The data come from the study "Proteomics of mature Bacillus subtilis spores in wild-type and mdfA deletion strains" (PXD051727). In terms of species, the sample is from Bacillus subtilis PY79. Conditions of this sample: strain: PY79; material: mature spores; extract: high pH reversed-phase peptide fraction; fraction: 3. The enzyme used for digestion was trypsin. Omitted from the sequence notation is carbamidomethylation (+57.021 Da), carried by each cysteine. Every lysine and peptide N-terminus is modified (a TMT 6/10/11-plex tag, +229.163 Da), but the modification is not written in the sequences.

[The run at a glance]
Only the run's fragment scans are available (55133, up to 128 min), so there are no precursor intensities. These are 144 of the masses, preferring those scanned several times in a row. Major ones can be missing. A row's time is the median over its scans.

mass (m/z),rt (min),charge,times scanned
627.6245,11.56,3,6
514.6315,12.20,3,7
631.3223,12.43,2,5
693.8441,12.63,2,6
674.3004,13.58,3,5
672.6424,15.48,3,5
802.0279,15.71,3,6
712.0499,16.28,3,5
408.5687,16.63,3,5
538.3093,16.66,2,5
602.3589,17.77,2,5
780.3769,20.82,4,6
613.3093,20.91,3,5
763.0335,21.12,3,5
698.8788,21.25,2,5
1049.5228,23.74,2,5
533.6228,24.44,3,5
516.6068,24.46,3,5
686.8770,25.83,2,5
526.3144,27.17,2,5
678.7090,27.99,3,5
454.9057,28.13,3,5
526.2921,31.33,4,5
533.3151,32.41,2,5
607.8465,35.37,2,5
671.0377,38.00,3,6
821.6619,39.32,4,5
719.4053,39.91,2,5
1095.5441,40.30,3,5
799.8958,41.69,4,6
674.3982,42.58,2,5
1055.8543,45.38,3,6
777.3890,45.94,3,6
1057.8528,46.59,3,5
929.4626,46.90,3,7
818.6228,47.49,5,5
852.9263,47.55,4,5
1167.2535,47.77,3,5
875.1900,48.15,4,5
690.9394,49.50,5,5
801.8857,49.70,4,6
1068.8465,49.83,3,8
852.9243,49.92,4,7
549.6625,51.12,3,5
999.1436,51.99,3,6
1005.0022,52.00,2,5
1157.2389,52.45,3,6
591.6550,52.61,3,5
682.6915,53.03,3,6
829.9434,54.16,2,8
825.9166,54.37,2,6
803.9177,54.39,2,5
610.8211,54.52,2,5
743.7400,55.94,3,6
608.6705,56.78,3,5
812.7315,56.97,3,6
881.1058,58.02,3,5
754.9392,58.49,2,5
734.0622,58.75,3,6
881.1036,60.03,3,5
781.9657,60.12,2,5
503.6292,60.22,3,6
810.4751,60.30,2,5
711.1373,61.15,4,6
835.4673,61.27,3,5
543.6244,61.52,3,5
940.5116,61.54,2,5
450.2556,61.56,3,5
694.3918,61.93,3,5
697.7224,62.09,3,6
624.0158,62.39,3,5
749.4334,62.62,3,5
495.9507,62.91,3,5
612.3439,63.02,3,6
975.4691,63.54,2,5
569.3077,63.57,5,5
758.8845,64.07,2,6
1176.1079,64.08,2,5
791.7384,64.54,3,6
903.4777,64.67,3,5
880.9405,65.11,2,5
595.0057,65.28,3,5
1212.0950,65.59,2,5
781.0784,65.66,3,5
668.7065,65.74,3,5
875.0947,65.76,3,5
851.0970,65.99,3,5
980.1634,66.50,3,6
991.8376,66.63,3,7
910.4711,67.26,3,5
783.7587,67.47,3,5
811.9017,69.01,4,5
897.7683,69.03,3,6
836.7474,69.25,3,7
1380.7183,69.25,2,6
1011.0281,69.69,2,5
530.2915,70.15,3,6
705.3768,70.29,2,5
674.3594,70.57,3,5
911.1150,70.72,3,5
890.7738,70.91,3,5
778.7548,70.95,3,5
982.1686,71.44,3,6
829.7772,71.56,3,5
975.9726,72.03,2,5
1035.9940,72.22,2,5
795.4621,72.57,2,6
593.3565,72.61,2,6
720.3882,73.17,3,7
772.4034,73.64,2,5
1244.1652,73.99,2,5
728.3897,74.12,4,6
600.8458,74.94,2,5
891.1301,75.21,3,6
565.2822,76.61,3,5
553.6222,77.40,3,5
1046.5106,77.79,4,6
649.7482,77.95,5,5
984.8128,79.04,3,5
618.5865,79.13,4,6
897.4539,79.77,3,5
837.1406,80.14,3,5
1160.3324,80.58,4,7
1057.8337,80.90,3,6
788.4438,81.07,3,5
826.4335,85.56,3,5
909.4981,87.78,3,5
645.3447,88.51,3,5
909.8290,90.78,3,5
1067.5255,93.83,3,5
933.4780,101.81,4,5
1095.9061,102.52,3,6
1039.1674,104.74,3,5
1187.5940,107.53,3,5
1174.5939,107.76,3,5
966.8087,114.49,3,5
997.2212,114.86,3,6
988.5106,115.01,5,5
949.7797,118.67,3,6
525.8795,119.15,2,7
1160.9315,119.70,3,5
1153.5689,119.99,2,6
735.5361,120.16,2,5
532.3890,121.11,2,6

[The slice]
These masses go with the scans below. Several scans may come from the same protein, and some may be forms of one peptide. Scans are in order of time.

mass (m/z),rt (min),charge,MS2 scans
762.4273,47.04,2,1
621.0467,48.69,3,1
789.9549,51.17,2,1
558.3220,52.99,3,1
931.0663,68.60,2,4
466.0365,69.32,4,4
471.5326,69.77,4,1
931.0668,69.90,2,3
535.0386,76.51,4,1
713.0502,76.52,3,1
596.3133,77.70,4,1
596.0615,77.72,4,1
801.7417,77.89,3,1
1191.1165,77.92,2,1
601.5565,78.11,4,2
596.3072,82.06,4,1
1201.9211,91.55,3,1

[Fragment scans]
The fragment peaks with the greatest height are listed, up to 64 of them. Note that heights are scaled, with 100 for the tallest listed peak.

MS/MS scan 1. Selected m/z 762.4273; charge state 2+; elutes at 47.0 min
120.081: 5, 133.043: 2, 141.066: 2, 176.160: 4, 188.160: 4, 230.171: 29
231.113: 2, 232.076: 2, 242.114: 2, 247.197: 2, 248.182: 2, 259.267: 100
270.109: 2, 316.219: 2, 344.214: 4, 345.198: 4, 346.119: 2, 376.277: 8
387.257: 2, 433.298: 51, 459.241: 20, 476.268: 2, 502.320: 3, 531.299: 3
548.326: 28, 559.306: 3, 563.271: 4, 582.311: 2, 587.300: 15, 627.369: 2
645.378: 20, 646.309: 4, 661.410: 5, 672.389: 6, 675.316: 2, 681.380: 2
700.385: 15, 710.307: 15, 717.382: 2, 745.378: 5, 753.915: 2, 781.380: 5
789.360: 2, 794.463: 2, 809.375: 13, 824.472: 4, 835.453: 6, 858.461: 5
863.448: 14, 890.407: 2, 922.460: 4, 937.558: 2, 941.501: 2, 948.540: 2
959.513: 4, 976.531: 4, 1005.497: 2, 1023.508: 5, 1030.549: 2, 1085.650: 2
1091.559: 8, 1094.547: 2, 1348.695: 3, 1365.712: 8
Fragment assignments: y1 +K = 376.277, y2 +G = 433.298, y3 +N(deam) = 548.326, y4 +I = 661.410, y5 +Y = 824.472, y6 +L = 937.558, b1 +N = 344.214, b2 +D = 459.241, b3 +Q = 587.300, b4 +L = 700.385, b5 +Y = 863.448, b6 +I = 976.531, b7 +N(deam) = 1091.559, y3-NH3 = 531.299, y8-NH3^2+ = 582.311, b6-NH3 = 959.513, a1 = 316.219, a3 = 559.306, a4 = 672.389, a5 = 835.453, a6 = 948.540, p-NH3^2+ = 753.915, tag ion = 230.171
Possible identities:
* NDQLYIN(deam)GK (near certain, 99%)
From: Signal peptidase I S (sipS, P28628)

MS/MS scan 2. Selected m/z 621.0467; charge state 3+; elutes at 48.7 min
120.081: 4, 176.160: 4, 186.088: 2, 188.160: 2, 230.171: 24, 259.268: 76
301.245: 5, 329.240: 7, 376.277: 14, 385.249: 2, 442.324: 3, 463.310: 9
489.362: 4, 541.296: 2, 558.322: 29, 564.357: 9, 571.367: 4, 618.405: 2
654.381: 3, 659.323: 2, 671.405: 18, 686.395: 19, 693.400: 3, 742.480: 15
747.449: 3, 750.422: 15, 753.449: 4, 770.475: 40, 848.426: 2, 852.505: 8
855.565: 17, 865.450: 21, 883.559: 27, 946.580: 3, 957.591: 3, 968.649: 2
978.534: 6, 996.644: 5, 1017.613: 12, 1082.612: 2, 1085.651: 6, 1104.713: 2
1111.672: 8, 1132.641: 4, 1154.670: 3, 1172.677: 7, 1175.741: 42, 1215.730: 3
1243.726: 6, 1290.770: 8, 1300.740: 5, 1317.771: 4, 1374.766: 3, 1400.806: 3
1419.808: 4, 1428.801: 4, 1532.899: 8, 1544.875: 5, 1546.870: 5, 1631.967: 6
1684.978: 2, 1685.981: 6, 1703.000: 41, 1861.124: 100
Fragment assignments: y1 +K = 376.277, y2 +I = 489.362, y3 +E = 618.405, y4 +E = 747.449, y5 +K = 1104.713, y6 +A = 1175.741, y7 +D = 1290.770, y8 +E = 1419.808, y9 +I = 1532.899, b1 +V = 329.240, b2 +I = 442.324, b3 +E = 571.367, b4 +D = 686.395, b7 +AKE = 1243.726, a1 = 301.245, p = 1861.124, tag ion = 230.171
Possible identities:
* VIEDAKEEIK (near certain, 99%)
From: Pyruvate dehydrogenase E1 component subunit alpha (pdhA, P21881)

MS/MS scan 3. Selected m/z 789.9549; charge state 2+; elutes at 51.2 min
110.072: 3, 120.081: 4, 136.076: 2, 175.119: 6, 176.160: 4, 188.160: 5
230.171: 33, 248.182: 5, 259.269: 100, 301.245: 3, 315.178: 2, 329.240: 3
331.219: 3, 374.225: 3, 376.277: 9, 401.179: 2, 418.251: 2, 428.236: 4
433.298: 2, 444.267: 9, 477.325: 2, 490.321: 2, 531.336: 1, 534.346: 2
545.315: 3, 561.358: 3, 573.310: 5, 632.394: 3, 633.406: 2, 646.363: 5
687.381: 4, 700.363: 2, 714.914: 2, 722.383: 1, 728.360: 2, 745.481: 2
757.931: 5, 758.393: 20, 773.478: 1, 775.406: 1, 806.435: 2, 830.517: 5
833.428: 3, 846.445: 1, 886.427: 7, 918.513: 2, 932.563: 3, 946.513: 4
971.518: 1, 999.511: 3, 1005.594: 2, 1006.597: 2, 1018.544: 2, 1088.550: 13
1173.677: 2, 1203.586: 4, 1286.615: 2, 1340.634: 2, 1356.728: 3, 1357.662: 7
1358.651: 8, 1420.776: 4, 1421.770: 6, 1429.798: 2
Fragment assignments: y1 +K = 376.277, y2 +N = 490.321, y3 +A = 561.358, y4 +A = 632.394, y5 +L = 745.481, y7 +PY = 1005.594, b1 +V = 329.240, b2 +D = 444.267, b3 +E = 573.310, b5 +PY = 833.428, b6 +L = 946.513, a1 = 301.245, a3 = 545.315, a6 = 918.513, Y immonium = 136.076, tag ion = 230.171, y7 isotope = 1006.597
Possible identities:
* VDEPYLAANK at M+1 (near certain, 99%)
From: Signal peptidase I S (sipS, P28628)

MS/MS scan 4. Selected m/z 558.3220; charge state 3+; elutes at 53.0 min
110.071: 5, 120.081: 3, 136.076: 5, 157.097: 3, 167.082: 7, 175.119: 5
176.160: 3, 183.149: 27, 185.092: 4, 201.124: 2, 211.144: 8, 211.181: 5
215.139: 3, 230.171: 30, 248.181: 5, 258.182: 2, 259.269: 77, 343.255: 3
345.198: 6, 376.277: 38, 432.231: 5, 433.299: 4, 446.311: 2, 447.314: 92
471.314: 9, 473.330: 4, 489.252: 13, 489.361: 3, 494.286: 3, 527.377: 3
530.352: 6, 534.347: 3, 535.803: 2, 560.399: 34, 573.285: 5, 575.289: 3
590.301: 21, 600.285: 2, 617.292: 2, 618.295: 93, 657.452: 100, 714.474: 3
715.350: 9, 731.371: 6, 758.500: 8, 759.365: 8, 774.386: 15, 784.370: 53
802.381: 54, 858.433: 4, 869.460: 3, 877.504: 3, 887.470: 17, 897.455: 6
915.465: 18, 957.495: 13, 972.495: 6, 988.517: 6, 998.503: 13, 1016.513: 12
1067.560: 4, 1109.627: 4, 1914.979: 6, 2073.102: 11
Fragment assignments: y1 +K = 376.277, y2 +A = 447.314, y3 +I = 560.399, y4 +P = 657.452, y5 +T = 758.500, b1 +D = 345.198, b2 +S = 432.231, b3 +G = 489.252, b4 +E = 618.295, b5 +P = 715.350, b6 +S = 802.381, b7 +L = 915.465, b8 +T = 1016.513, b4-H2O = 600.285, b6-H2O = 784.370, b7-H2O = 897.455, b8-H2O = 998.503, a4 = 590.301, a6 = 774.386, a7 = 887.470, a8 = 988.517, PS-CO internal = 157.097, PS-H2O internal = 167.082, PI-CO internal = 183.149, PS internal = 185.092, SL internal = 201.124, PI internal = 211.144, LT internal = 215.139, tag ion = 230.171
Possible identities:
* DSGEPSLTPIAK (near certain, 99%)
From: Uncharacterized protein YphB (yphB, P50742)

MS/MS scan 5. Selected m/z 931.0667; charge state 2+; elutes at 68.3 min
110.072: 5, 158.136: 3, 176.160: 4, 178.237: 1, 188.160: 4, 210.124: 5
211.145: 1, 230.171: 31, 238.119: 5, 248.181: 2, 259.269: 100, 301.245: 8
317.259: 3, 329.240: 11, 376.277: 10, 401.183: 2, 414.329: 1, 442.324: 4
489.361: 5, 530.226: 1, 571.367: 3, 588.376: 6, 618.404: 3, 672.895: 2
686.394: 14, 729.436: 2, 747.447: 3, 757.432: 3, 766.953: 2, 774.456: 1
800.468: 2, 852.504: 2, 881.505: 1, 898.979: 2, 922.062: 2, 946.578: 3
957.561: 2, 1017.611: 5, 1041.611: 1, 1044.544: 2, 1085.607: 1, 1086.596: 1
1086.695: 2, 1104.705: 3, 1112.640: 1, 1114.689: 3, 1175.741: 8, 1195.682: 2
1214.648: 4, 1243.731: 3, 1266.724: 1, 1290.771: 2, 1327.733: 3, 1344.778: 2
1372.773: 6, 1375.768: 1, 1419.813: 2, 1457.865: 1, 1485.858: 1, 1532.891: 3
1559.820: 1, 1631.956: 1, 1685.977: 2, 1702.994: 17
The same neutral mass as scan 2, in a different charge state, but 20 min later. Shared peaks include scan 2's y2, y3, y4, y5, y6, y7, y8 and y9.
Fragment assignments: y1 +K = 376.277, y2 +I = 489.361, y3 +E = 618.404, y4 +E = 747.447, y5 +K = 1104.705, y6 +A = 1175.741, y6^2+ = 588.376, y7 +D = 1290.771, y8 +E = 1419.813, y9 +I = 1532.891, y9^2+ = 766.953, b1 +V = 329.240, b2 +I = 442.324, b3 +E = 571.367, b4 +D = 686.394, b5 +A = 757.432, b6 +K = 1114.689, b7 +E = 1243.731, b8 +E = 1372.773, b9 +I = 1485.858, y4-H2O = 729.436, y5-H2O = 1086.695, a1 = 301.245, a2 = 414.329, a8 = 1344.778, a9 = 1457.865, p-H2O^2+ = 922.062, tag ion = 230.171
Possible identities:
* VIEDAKEEIK (near certain, 99%)
From: Pyruvate dehydrogenase E1 component subunit alpha (pdhA, P21881)

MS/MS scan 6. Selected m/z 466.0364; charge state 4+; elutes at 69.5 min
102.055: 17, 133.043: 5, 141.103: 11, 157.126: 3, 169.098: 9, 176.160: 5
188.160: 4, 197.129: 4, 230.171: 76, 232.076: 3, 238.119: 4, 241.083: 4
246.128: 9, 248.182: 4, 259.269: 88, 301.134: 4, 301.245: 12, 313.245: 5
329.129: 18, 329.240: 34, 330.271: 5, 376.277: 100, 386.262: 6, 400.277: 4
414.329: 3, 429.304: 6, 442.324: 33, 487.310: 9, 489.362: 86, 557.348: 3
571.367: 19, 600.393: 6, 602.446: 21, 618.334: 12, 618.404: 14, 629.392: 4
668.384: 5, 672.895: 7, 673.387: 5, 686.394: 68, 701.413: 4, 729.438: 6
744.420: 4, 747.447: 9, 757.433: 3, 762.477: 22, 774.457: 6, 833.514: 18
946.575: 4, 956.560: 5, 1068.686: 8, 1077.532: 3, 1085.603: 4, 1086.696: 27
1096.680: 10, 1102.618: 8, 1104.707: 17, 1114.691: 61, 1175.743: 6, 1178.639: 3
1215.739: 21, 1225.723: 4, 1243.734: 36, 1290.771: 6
Same neutral mass as scan 2, in a different charge state, but 21 min later. Shared peaks include that scan's b7, y1, y2, y3, y4, y5, y6 and y7.
Fragment assignments: y1 +K = 376.277, y2 +I = 489.362, y3 +E = 618.404, y4 +E = 747.447, y5 +K = 1104.707, y6 +A = 1175.743, y7 +D = 1290.771, b1 +V = 329.240, b2 +I = 442.324, b3 +E = 571.367, b4 +D = 686.394, b5 +A = 757.433, b6 +K = 1114.691, b7 +E = 1243.734, y3-H2O = 600.393, y4-H2O = 729.438, y5-H2O = 1086.696, b4-H2O = 668.384, b6-H2O = 1096.680, b7-H2O = 1225.723, a1 = 301.245, a2 = 414.329, a7 = 1215.739, AK internal = 429.304, KE internal = 487.310, E immonium = 102.055, tag ion = 230.171
Possible identities:
* VIEDAKEEIK (near certain, 99%)
From: Pyruvate dehydrogenase E1 component subunit alpha (pdhA, P21881)

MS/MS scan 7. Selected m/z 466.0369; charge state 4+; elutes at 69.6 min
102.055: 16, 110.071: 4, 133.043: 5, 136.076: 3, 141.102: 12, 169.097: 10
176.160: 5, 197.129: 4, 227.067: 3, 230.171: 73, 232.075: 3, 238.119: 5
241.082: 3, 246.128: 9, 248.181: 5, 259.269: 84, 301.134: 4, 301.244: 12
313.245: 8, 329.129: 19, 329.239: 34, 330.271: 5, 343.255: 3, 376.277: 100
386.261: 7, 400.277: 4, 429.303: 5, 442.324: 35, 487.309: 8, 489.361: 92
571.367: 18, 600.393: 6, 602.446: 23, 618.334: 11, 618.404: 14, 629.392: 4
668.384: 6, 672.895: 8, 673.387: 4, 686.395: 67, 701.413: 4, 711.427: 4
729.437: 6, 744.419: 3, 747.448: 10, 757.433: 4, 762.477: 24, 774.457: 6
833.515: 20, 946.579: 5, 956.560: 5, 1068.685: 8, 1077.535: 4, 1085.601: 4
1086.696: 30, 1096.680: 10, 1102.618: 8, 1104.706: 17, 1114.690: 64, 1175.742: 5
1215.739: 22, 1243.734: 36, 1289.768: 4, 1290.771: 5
The same neutral mass as scan 2, at another charge, but 21 min later. Recurring here: that scan's b7, y1, y2, y3, y4, y5, y6 and y7.
Fragment assignments: y1 +K = 376.277, y2 +I = 489.361, y3 +E = 618.404, y4 +E = 747.448, y5 +K = 1104.706, y6 +A = 1175.742, y7 +D = 1290.771, b1 +V = 329.239, b2 +I = 442.324, b3 +E = 571.367, b4 +D = 686.395, b5 +A = 757.433, b6 +K = 1114.690, b7 +E = 1243.734, y3-H2O = 600.393, y4-H2O = 729.437, y5-H2O = 1086.696, b4-H2O = 668.384, b6-H2O = 1096.680, a1 = 301.244, a7 = 1215.739, AK internal = 429.303, KE internal = 487.309, E immonium = 102.055, tag ion = 230.171
Possible identities:
* VIEDAKEEIK (near certain, 99%)
From: Pyruvate dehydrogenase E1 component subunit alpha (pdhA, P21881)

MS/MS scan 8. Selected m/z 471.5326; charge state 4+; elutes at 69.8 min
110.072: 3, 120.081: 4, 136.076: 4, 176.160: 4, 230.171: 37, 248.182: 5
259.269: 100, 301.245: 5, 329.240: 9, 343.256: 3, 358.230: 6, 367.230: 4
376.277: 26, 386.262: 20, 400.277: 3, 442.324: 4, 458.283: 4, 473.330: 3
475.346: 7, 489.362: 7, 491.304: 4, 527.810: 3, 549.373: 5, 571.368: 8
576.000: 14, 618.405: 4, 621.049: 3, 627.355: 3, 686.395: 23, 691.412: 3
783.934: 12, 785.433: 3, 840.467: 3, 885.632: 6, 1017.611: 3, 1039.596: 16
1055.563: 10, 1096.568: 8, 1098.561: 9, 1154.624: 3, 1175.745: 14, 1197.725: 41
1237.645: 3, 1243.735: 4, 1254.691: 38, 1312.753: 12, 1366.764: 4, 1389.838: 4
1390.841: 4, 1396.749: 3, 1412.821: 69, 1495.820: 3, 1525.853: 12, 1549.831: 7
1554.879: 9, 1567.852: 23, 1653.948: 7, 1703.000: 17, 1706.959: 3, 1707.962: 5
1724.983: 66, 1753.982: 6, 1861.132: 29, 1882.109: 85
Relative to scan 5, the neutral mass is about 21.98 Da heavier. Recurring here: that scan's b1, b2, b3, b4, y1, y2 and y3. Shifted by that mass: that scan's y6 to 1197.725, y7 to 1312.753, y9 to 1554.879.
Fragment assignments: y1 +K = 376.277, y2 +I = 489.362, y3 +E = 618.405, y6 +AKE(na) = 1197.725, y7 +D = 1312.753, y9 +IE = 1554.879, b1 +V = 329.240, b2 +I = 442.324, b3 +E = 571.368, b4 +D = 686.395, a1 = 301.245, tag ion = 230.171
Possible identities:
* VIEDAKEEIK, carrying a sodium ion in place of a proton (+21.982 Da) at an undetermined site (very likely, 90%)
From: Pyruvate dehydrogenase E1 component subunit alpha (pdhA, P21881)

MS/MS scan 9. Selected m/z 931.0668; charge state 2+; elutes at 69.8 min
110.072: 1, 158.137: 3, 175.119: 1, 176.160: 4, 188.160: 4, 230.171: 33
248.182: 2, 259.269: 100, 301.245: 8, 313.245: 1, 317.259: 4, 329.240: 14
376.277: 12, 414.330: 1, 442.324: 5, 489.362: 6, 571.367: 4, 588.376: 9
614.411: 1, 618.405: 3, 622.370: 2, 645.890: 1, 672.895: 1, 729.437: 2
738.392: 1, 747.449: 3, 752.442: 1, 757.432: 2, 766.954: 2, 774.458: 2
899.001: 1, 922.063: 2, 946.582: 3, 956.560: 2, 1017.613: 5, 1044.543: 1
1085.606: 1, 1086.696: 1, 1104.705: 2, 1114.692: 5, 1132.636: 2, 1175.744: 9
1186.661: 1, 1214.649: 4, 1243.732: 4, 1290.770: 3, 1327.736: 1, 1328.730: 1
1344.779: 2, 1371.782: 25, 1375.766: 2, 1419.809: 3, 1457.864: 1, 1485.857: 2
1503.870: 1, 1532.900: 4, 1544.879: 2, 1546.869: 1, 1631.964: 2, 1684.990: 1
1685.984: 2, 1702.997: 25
Same precursor as scan 5, but 2 min later. Shared peaks include that scan's y4, y5, y6, y6^2+, y7, y8, y9 and y9^2+.
Fragment assignments: y1 +K = 376.277, y2 +I = 489.362, y3 +E = 618.405, y4 +E = 747.449, y5 +K = 1104.705, y6 +A = 1175.744, y6^2+ = 588.376, y7 +D = 1290.770, y7^2+ = 645.890, y8 +E = 1419.809, y9 +I = 1532.900, y9^2+ = 766.954, b1 +V = 329.240, b2 +I = 442.324, b3 +E = 571.367, b5 +DA = 757.432, b6 +K = 1114.692, b7 +E = 1243.732, b7^2+ = 622.370, b9 +EI = 1485.857, y4-H2O = 729.437, y5-H2O = 1086.696, a1 = 301.245, a2 = 414.330, a9 = 1457.864, p-H2O^2+ = 922.063, tag ion = 230.171
Possible identities:
* VIEDAKEEIK (near certain, 99%)
From: Pyruvate dehydrogenase E1 component subunit alpha (pdhA, P21881)

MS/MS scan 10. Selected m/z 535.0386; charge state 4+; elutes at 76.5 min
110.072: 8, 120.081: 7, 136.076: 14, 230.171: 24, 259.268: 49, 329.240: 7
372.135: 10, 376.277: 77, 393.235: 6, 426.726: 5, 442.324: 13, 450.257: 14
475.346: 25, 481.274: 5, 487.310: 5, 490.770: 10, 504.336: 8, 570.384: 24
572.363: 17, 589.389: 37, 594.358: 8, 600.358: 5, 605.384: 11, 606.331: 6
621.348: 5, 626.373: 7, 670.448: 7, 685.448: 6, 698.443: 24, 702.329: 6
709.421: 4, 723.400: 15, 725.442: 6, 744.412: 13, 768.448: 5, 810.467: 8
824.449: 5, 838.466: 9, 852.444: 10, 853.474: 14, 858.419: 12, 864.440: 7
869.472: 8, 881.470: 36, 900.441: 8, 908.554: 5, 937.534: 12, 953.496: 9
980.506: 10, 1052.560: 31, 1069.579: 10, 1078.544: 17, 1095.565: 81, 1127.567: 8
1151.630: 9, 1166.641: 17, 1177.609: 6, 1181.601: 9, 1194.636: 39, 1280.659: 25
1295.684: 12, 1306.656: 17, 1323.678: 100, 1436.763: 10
Fragment assignments: y1 +K = 376.277, y2 +Q = 504.336, y3 +T = 605.384, y4 +Y = 768.448, b2 +HN = 481.274, b3 +L = 594.358, b4 +E = 723.400, b5 +E = 852.444, b5^2+ = 426.726, b6 +Q = 980.506, b7 +F = 1127.567, y2-NH3 = 487.310, a5 = 824.449, H immonium = 110.072, F immonium = 120.081, Y immonium = 136.076, tag ion = 230.171
Possible identities:
* HNLEEQFEIYTQK (near certain, 99%)
From: Pyruvate dehydrogenase E1 component subunit alpha (pdhA, P21881)

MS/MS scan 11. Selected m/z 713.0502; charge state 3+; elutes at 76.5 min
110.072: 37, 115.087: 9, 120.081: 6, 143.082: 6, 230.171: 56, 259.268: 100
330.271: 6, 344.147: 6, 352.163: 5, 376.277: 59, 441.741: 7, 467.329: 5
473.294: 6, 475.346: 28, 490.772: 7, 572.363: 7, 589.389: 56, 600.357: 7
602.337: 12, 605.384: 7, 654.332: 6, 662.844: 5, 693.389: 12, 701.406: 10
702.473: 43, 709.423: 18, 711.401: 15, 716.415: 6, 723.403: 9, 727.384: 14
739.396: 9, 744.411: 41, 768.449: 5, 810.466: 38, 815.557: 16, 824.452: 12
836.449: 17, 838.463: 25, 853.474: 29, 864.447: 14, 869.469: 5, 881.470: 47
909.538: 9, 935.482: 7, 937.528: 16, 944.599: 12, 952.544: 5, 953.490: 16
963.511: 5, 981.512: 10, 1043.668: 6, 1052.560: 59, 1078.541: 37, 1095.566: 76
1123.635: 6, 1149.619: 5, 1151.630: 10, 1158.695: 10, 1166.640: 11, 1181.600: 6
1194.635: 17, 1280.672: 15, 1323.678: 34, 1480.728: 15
Fragment assignments: y1 +K = 376.277, y3 +TQ = 605.384, y4 +Y = 768.449, b4 = 723.403, H immonium = 110.072, F immonium = 120.081, tag ion = 230.171
Possible identities:
* HNLEEQFEIYTQK (long shot, 30%)
* another sequence or form (likely, 70%)
From: Pyruvate dehydrogenase E1 component subunit alpha (pdhA, P21881), if the peptide is right

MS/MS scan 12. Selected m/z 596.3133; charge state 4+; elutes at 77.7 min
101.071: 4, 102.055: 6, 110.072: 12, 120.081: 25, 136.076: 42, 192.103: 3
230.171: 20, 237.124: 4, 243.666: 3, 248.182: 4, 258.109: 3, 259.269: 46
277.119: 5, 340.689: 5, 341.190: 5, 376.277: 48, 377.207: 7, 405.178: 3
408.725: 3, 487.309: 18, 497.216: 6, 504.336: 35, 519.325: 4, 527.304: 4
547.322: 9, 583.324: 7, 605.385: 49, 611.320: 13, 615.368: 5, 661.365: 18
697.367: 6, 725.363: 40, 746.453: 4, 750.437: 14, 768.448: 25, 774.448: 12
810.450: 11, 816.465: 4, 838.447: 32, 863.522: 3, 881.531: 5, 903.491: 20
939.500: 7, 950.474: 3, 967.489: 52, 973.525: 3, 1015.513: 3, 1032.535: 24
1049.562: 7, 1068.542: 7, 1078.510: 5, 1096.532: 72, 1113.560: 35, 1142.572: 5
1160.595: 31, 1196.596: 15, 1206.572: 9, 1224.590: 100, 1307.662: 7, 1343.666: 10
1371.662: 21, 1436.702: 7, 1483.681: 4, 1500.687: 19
Fragment assignments: y1 +K = 376.277, y2 +Q = 504.336, y3 +T = 605.385, y4 +Y = 768.448, y5 +I = 881.531, b1 +M(ox) = 377.207, b3 +PH = 611.320, b4 +N = 725.363, b5 +L = 838.447, b6 +E = 967.489, b7 +E = 1096.532, b8 +Q = 1224.590, b9 +F = 1371.662, y2-NH3 = 487.309, y4-H2O = 750.437, y5-H2O = 863.522, b3-CH4SO = 547.322, b4-CH4SO = 661.365, b5-CH4SO = 774.448, b6-CH4SO = 903.491, b7-CH4SO = 1032.535, b8-CH4SO = 1160.595, b8-H2O = 1206.572, b9-CH4SO = 1307.662, b10-CH4SO = 1436.702, b10-NH3 = 1483.681, a3 = 583.324, a4 = 697.367, a5 = 810.450, a6 = 939.500, a7 = 1068.542, a8 = 1196.596, a9 = 1343.666, EQ internal = 258.109, FE internal = 277.119, EQF internal = 405.178, Q immonium = 101.071, E immonium = 102.055, H immonium = 110.072, F immonium = 120.081, Y immonium = 136.076, tag ion = 230.171
Possible identities:
* M(ox)PHNLEEQFEIYTQK at M+1 (near certain, 99%)
From: Pyruvate dehydrogenase E1 component subunit alpha (pdhA, P21881)

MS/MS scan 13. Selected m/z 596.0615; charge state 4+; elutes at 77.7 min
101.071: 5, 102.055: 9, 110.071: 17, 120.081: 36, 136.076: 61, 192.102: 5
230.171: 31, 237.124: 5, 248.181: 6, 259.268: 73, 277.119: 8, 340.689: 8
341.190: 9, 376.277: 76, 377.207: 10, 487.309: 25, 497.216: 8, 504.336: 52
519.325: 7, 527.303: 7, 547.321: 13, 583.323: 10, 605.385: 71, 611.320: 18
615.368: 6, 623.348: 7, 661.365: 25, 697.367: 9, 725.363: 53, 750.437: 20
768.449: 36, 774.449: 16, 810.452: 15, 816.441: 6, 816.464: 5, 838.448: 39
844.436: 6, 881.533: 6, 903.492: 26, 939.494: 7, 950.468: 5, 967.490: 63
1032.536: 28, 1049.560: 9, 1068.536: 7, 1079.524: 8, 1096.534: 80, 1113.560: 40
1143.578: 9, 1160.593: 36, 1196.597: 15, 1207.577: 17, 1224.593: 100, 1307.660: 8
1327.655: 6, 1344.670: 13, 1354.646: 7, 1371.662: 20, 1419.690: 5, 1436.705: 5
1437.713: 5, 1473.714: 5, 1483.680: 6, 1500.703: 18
Compared with scan 10, the neutral mass is about 244.09 Da heavier. The peaks in common include that scan's y1, y2, y3 and y4. Shifted by that mass: that scan's b2 to 725.363 (b4 here), b3 to 838.448 (b5 here), b4 to 967.490 (b6 here), b5 to 1096.534 (b7 here), b6 to 1224.593 (b8 here).
Fragment assignments: y1 +K = 376.277, y2 +Q = 504.336, y3 +T = 605.385, y4 +Y = 768.449, y5 +I = 881.533, b1 +M(ox) = 377.207, b3 +PH = 611.320, b4 +N = 725.363, b5 +L = 838.448, b6 +E = 967.490, b7 +E = 1096.534, b8 +Q = 1224.593, b9 +F = 1371.662, b10 +E = 1500.703, y2-NH3 = 487.309, y4-H2O = 750.437, b3-CH4SO = 547.321, b4-CH4SO = 661.365, b5-CH4SO = 774.449, b6-CH4SO = 903.492, b6-NH3 = 950.468, b7-CH4SO = 1032.536, b8-CH4SO = 1160.593, b9-CH4SO = 1307.660, b9-NH3 = 1354.646, b10-CH4SO = 1436.705, b10-NH3 = 1483.680, a3 = 583.323, a4 = 697.367, a5 = 810.452, a6 = 939.494, a7 = 1068.536, a8 = 1196.597, FE internal = 277.119, Q immonium = 101.071, E immonium = 102.055, H immonium = 110.071, F immonium = 120.081, Y immonium = 136.076, tag ion = 230.171, b10-CH4SO isotope = 1437.713
Possible identities:
* M(ox)PHNLEEQFEIYTQK (near certain, 99%)
From: Pyruvate dehydrogenase E1 component subunit alpha (pdhA, P21881)

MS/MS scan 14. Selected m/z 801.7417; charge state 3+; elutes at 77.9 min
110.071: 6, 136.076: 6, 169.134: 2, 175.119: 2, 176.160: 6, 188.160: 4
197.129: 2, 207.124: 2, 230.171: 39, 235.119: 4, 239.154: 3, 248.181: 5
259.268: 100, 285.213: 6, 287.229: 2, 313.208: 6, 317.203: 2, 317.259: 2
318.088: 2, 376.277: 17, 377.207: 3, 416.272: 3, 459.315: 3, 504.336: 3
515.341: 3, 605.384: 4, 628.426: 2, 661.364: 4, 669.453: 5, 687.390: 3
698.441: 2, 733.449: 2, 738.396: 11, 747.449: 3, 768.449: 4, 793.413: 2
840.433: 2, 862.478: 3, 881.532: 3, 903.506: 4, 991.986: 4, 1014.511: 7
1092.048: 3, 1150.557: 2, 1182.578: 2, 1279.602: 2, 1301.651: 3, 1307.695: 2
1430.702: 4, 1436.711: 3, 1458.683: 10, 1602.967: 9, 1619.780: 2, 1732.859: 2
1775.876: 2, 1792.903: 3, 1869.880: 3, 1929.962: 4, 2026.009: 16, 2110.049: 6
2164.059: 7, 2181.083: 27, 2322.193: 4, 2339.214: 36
Fragment assignments: y1 +K = 376.277, y2 +Q = 504.336, y3 +T = 605.384, y4 +Y = 768.449, y5 +I = 881.532, y8 +QFE(na) = 1307.695, y12 = 1792.903, y13 +H = 1929.962, b1 +M(ox) = 377.207, y12-NH3 = 1775.876, b4-CH4SO = 661.364, b10-CH4SO = 1458.683, H immonium = 110.071, Y immonium = 136.076, tag ion = 230.171
Possible identities:
* M(ox)PHNLEEQFEIYTQK with a sodium ion in place of a proton (+21.982 Da); the site is not settled (toss-up, 40%)
* another sequence or form (toss-up, 60%)
From: Pyruvate dehydrogenase E1 component subunit alpha (pdhA, P21881), if the peptide is right

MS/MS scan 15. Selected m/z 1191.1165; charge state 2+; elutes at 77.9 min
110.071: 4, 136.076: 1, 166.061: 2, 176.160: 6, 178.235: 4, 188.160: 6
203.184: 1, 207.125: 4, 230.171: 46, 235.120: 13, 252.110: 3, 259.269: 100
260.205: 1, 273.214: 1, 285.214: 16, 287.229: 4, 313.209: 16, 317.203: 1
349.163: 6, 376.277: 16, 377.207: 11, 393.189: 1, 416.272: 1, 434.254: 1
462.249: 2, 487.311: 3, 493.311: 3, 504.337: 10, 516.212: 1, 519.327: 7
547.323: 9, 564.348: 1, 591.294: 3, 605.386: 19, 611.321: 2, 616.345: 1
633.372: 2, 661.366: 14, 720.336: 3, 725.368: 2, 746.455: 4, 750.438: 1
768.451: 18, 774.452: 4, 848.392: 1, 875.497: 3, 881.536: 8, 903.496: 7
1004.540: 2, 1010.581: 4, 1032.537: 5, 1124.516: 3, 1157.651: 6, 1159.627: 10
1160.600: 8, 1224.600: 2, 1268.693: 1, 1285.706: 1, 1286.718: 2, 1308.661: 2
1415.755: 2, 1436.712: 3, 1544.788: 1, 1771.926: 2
Same neutral mass as scan 13, in a different charge state and at about the same time. Shared peaks include that scan's b3, b4, b8, y1, y2, y3, y4 and y5.
Fragment assignments: y1 +K = 376.277, y2 +Q = 504.337, y3 +T = 605.386, y4 +Y = 768.451, y5 +I = 881.536, y6 +E = 1010.581, y7 +F = 1157.651, y8 +Q = 1285.706, b1 +M(ox) = 377.207, b3 +PH = 611.321, b4 +N = 725.368, b8 = 1224.600, y2-NH3 = 487.311, y4-H2O = 750.438, y8-NH3 = 1268.693, b3-CH4SO = 547.323, b4-CH4SO = 661.366, b5-CH4SO = 774.452, b6-CH4SO = 903.496, b7-CH4SO = 1032.537, b8-CH4SO = 1160.600, b10-CH4SO = 1436.712, PHN internal = 349.163, PHNL internal = 462.249, PHNLE internal = 591.294, PHNLEE internal = 720.336, H immonium = 110.071, Y immonium = 136.076, tag ion = 230.171, y8 isotope = 1286.718
Possible identities:
* M(ox)PHNLEEQFEIYTQK (near certain, 99%)
From: Pyruvate dehydrogenase E1 component subunit alpha (pdhA, P21881)

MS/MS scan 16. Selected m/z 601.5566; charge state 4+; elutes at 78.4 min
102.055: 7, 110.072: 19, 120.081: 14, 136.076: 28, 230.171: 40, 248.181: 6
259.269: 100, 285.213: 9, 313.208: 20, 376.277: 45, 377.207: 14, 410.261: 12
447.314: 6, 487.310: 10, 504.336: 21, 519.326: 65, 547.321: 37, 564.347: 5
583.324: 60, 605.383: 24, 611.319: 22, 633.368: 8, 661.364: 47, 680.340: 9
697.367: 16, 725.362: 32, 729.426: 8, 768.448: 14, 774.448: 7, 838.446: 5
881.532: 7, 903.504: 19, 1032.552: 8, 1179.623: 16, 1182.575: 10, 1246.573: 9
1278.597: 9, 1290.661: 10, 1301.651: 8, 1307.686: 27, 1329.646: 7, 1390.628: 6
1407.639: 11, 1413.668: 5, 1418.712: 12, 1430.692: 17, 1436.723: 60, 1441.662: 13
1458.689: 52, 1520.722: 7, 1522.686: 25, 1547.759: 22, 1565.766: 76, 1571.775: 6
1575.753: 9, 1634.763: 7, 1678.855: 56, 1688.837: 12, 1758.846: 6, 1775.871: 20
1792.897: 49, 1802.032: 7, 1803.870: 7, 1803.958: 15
Compared with scan 15, this peptide measures about 21.98 Da heavier. Recurring here: that scan's b1, b3, b4, y1, y2, y3, y4 and y5. Moved by the same mass: that scan's y6 to 1032.552, y7 to 1179.623, y8 to 1307.686.
Fragment assignments: y1 +K = 376.277, y2 +Q = 504.336, y3 +T = 605.383, y4 +Y = 768.448, y5 +I = 881.532, y6 +E(na) = 1032.552, y7 +F = 1179.623, y8 +Q = 1307.686, y9 +E = 1436.723, y10 +E = 1565.766, y11 +L = 1678.855, y12 +N = 1792.897, b1 +M(ox) = 377.207, b3 +PH = 611.319, b4 +N = 725.362, b5 +L = 838.446, b10 = 1522.686, y2-NH3 = 487.310, y8-NH3 = 1290.661, y9-H2O = 1418.712, y10-H2O = 1547.759, y12-NH3 = 1775.871, b2-CH4SO = 410.261, b3-CH4SO = 547.321, b4-CH4SO = 661.364, b5-CH4SO = 774.448, b10-CH4SO = 1458.689, b11-CH4SO = 1571.775, a3 = 583.324, a4 = 697.367, E immonium = 102.055, H immonium = 110.072, F immonium = 120.081, Y immonium = 136.076, tag ion = 230.171
Possible identities:
* M(ox)PHNLEEQFEIYTQK with a sodium ion in place of a proton (+21.982 Da) (unlocalised) (very likely, 90%)
From: Pyruvate dehydrogenase E1 component subunit alpha (pdhA, P21881)

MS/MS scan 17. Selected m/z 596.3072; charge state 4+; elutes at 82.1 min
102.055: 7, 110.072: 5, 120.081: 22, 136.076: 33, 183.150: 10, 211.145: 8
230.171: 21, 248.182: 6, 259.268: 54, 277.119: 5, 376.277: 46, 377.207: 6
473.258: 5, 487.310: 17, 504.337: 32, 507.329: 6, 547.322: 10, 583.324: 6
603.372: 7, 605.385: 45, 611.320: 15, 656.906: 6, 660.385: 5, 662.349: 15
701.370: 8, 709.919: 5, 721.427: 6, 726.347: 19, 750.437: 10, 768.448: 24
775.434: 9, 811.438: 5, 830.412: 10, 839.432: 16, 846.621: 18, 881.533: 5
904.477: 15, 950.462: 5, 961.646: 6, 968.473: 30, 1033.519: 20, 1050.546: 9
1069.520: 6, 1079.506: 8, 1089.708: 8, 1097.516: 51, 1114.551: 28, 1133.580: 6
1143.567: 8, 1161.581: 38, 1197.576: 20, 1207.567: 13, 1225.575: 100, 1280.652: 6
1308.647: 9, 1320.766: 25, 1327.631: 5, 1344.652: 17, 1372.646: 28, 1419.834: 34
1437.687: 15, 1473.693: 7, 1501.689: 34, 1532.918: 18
Relative to scan 15, this peptide measures about 0.98 Da heavier. Shared peaks include that scan's b1, b3, y1, y2, y3, y4 and y5. Shifted by that mass: that scan's b4 to 726.347, b8 to 1225.575.
Fragment assignments: y1 +K = 376.277, y2 +Q = 504.337, y3 +T = 605.385, y4 +Y = 768.448, y5 +I = 881.533, b1 +M(ox) = 377.207, b3 +PH = 611.320, b4 +N(deam) = 726.347, b5 +L = 839.432, b6 +E = 968.473, b7 +E = 1097.516, b8 +Q = 1225.575, b9 +F = 1372.646, b10 +E = 1501.689, y2-NH3 = 487.310, y4-H2O = 750.437, b3-CH4SO = 547.322, b4-CH4SO = 662.349, b5-CH4SO = 775.434, b6-CH4SO = 904.477, b6-H2O = 950.462, b7-CH4SO = 1033.519, b7-H2O = 1079.506, b8-CH4SO = 1161.581, b8-H2O = 1207.567, b9-CH4SO = 1308.647, b10-CH4SO = 1437.687, a3 = 583.324, a5 = 811.438, a7 = 1069.520, a8 = 1197.576, a9 = 1344.652, a10 = 1473.693, FE internal = 277.119, E immonium = 102.055, H immonium = 110.072, F immonium = 120.081, Y immonium = 136.076, tag ion = 230.171
Possible identities:
* M(ox)PHN(deam)LEEQFEIYTQK (near certain, 98%)
From: Pyruvate dehydrogenase E1 component subunit alpha (pdhA, P21881)

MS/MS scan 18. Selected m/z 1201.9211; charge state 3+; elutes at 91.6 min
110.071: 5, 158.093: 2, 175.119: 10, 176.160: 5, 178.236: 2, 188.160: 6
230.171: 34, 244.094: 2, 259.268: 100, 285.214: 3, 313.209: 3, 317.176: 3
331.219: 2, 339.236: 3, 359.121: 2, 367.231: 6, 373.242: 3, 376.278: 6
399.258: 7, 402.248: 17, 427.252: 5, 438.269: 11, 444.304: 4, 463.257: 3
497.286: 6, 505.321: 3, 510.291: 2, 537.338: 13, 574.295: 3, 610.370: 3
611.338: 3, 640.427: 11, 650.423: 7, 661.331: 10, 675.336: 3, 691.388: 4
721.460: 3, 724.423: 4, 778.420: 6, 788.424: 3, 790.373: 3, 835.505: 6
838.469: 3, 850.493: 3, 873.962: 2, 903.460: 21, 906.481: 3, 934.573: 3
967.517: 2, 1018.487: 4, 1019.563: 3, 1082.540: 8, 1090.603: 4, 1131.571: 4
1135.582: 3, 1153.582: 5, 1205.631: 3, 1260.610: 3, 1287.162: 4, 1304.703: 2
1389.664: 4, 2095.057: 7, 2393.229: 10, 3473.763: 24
Fragment assignments: y1 +R = 175.119, y3 +QV = 402.248, y5 +GD = 574.295, y6 +S = 661.331, y7 +E = 790.373, y8 +L = 903.460, y9 +D = 1018.487, y10 +L = 1131.571, y11 +E = 1260.610, y12 +E = 1389.664, y13^2+ +K = 873.962, y1-NH3 = 158.093, y17-NH3^2+ = 1153.582, b2-CH4SO = 427.252, b4-CH4SO = 675.336, b5-CH4SO = 788.424, a2 = 463.257, tag ion = 230.171
Possible identities:
* M(ox)NM(ox)TINEDALNWYKEELDLESGDQVR (very likely, 90%)
From: Pyruvate dehydrogenase inhibitor (pdhI, Q45063)

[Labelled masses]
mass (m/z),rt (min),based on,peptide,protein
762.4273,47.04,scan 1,NDQLYIN(deam)GK,sipS
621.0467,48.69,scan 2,VIEDAKEEIK,pdhA
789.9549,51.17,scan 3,VDEPYLAANK at M+1,sipS
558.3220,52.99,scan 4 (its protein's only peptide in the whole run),DSGEPSLTPIAK,yphB (rests on one peptide)
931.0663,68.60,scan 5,VIEDAKEEIK,pdhA
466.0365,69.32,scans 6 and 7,VIEDAKEEIK,pdhA
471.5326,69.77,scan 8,VIEDAKEEIK with a sodium ion in place of a proton (+21.982 Da); the site is not settled,pdhA
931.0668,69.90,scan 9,VIEDAKEEIK,pdhA
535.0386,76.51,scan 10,HNLEEQFEIYTQK,pdhA
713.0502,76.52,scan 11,HNLEEQFEIYTQK (only a guess),"pdhA, if the peptide is right"
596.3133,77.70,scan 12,M(ox)PHNLEEQFEIYTQK at M+1,pdhA
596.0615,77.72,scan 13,M(ox)PHNLEEQFEIYTQK,pdhA
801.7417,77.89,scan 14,M(ox)PHNLEEQFEIYTQK + a sodium ion in place of a proton (+21.982 Da) (site open) (only a guess),"pdhA, if the peptide is right"
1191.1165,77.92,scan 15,M(ox)PHNLEEQFEIYTQK,pdhA
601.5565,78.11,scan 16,"M(ox)PHNLEEQFEIYTQK and a sodium ion in place of a proton (+21.982 Da), position not fixed by the fragments",pdhA
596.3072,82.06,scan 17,M(ox)PHN(deam)LEEQFEIYTQK,pdhA
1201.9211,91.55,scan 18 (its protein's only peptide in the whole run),M(ox)NM(ox)TINEDALNWYKEELDLESGDQVR,pdhI (rests on one peptide)

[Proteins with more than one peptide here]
- Scans 1 and 3: 2 peptides of Signal peptidase I S (sipS, P28628). These scans cover residues 97-105 and 107-116 of its 184 residues.
- Scans 2, 5, 6, 7, 8, 9, 10, 12, 13, 15, 16 and 17: 3 peptides of Pyruvate dehydrogenase E1 component subunit alpha (pdhA, P21881). These scans cover residues 320-329 and 354-368 of its 371 residues. Scans 11 and 14 may belong here too.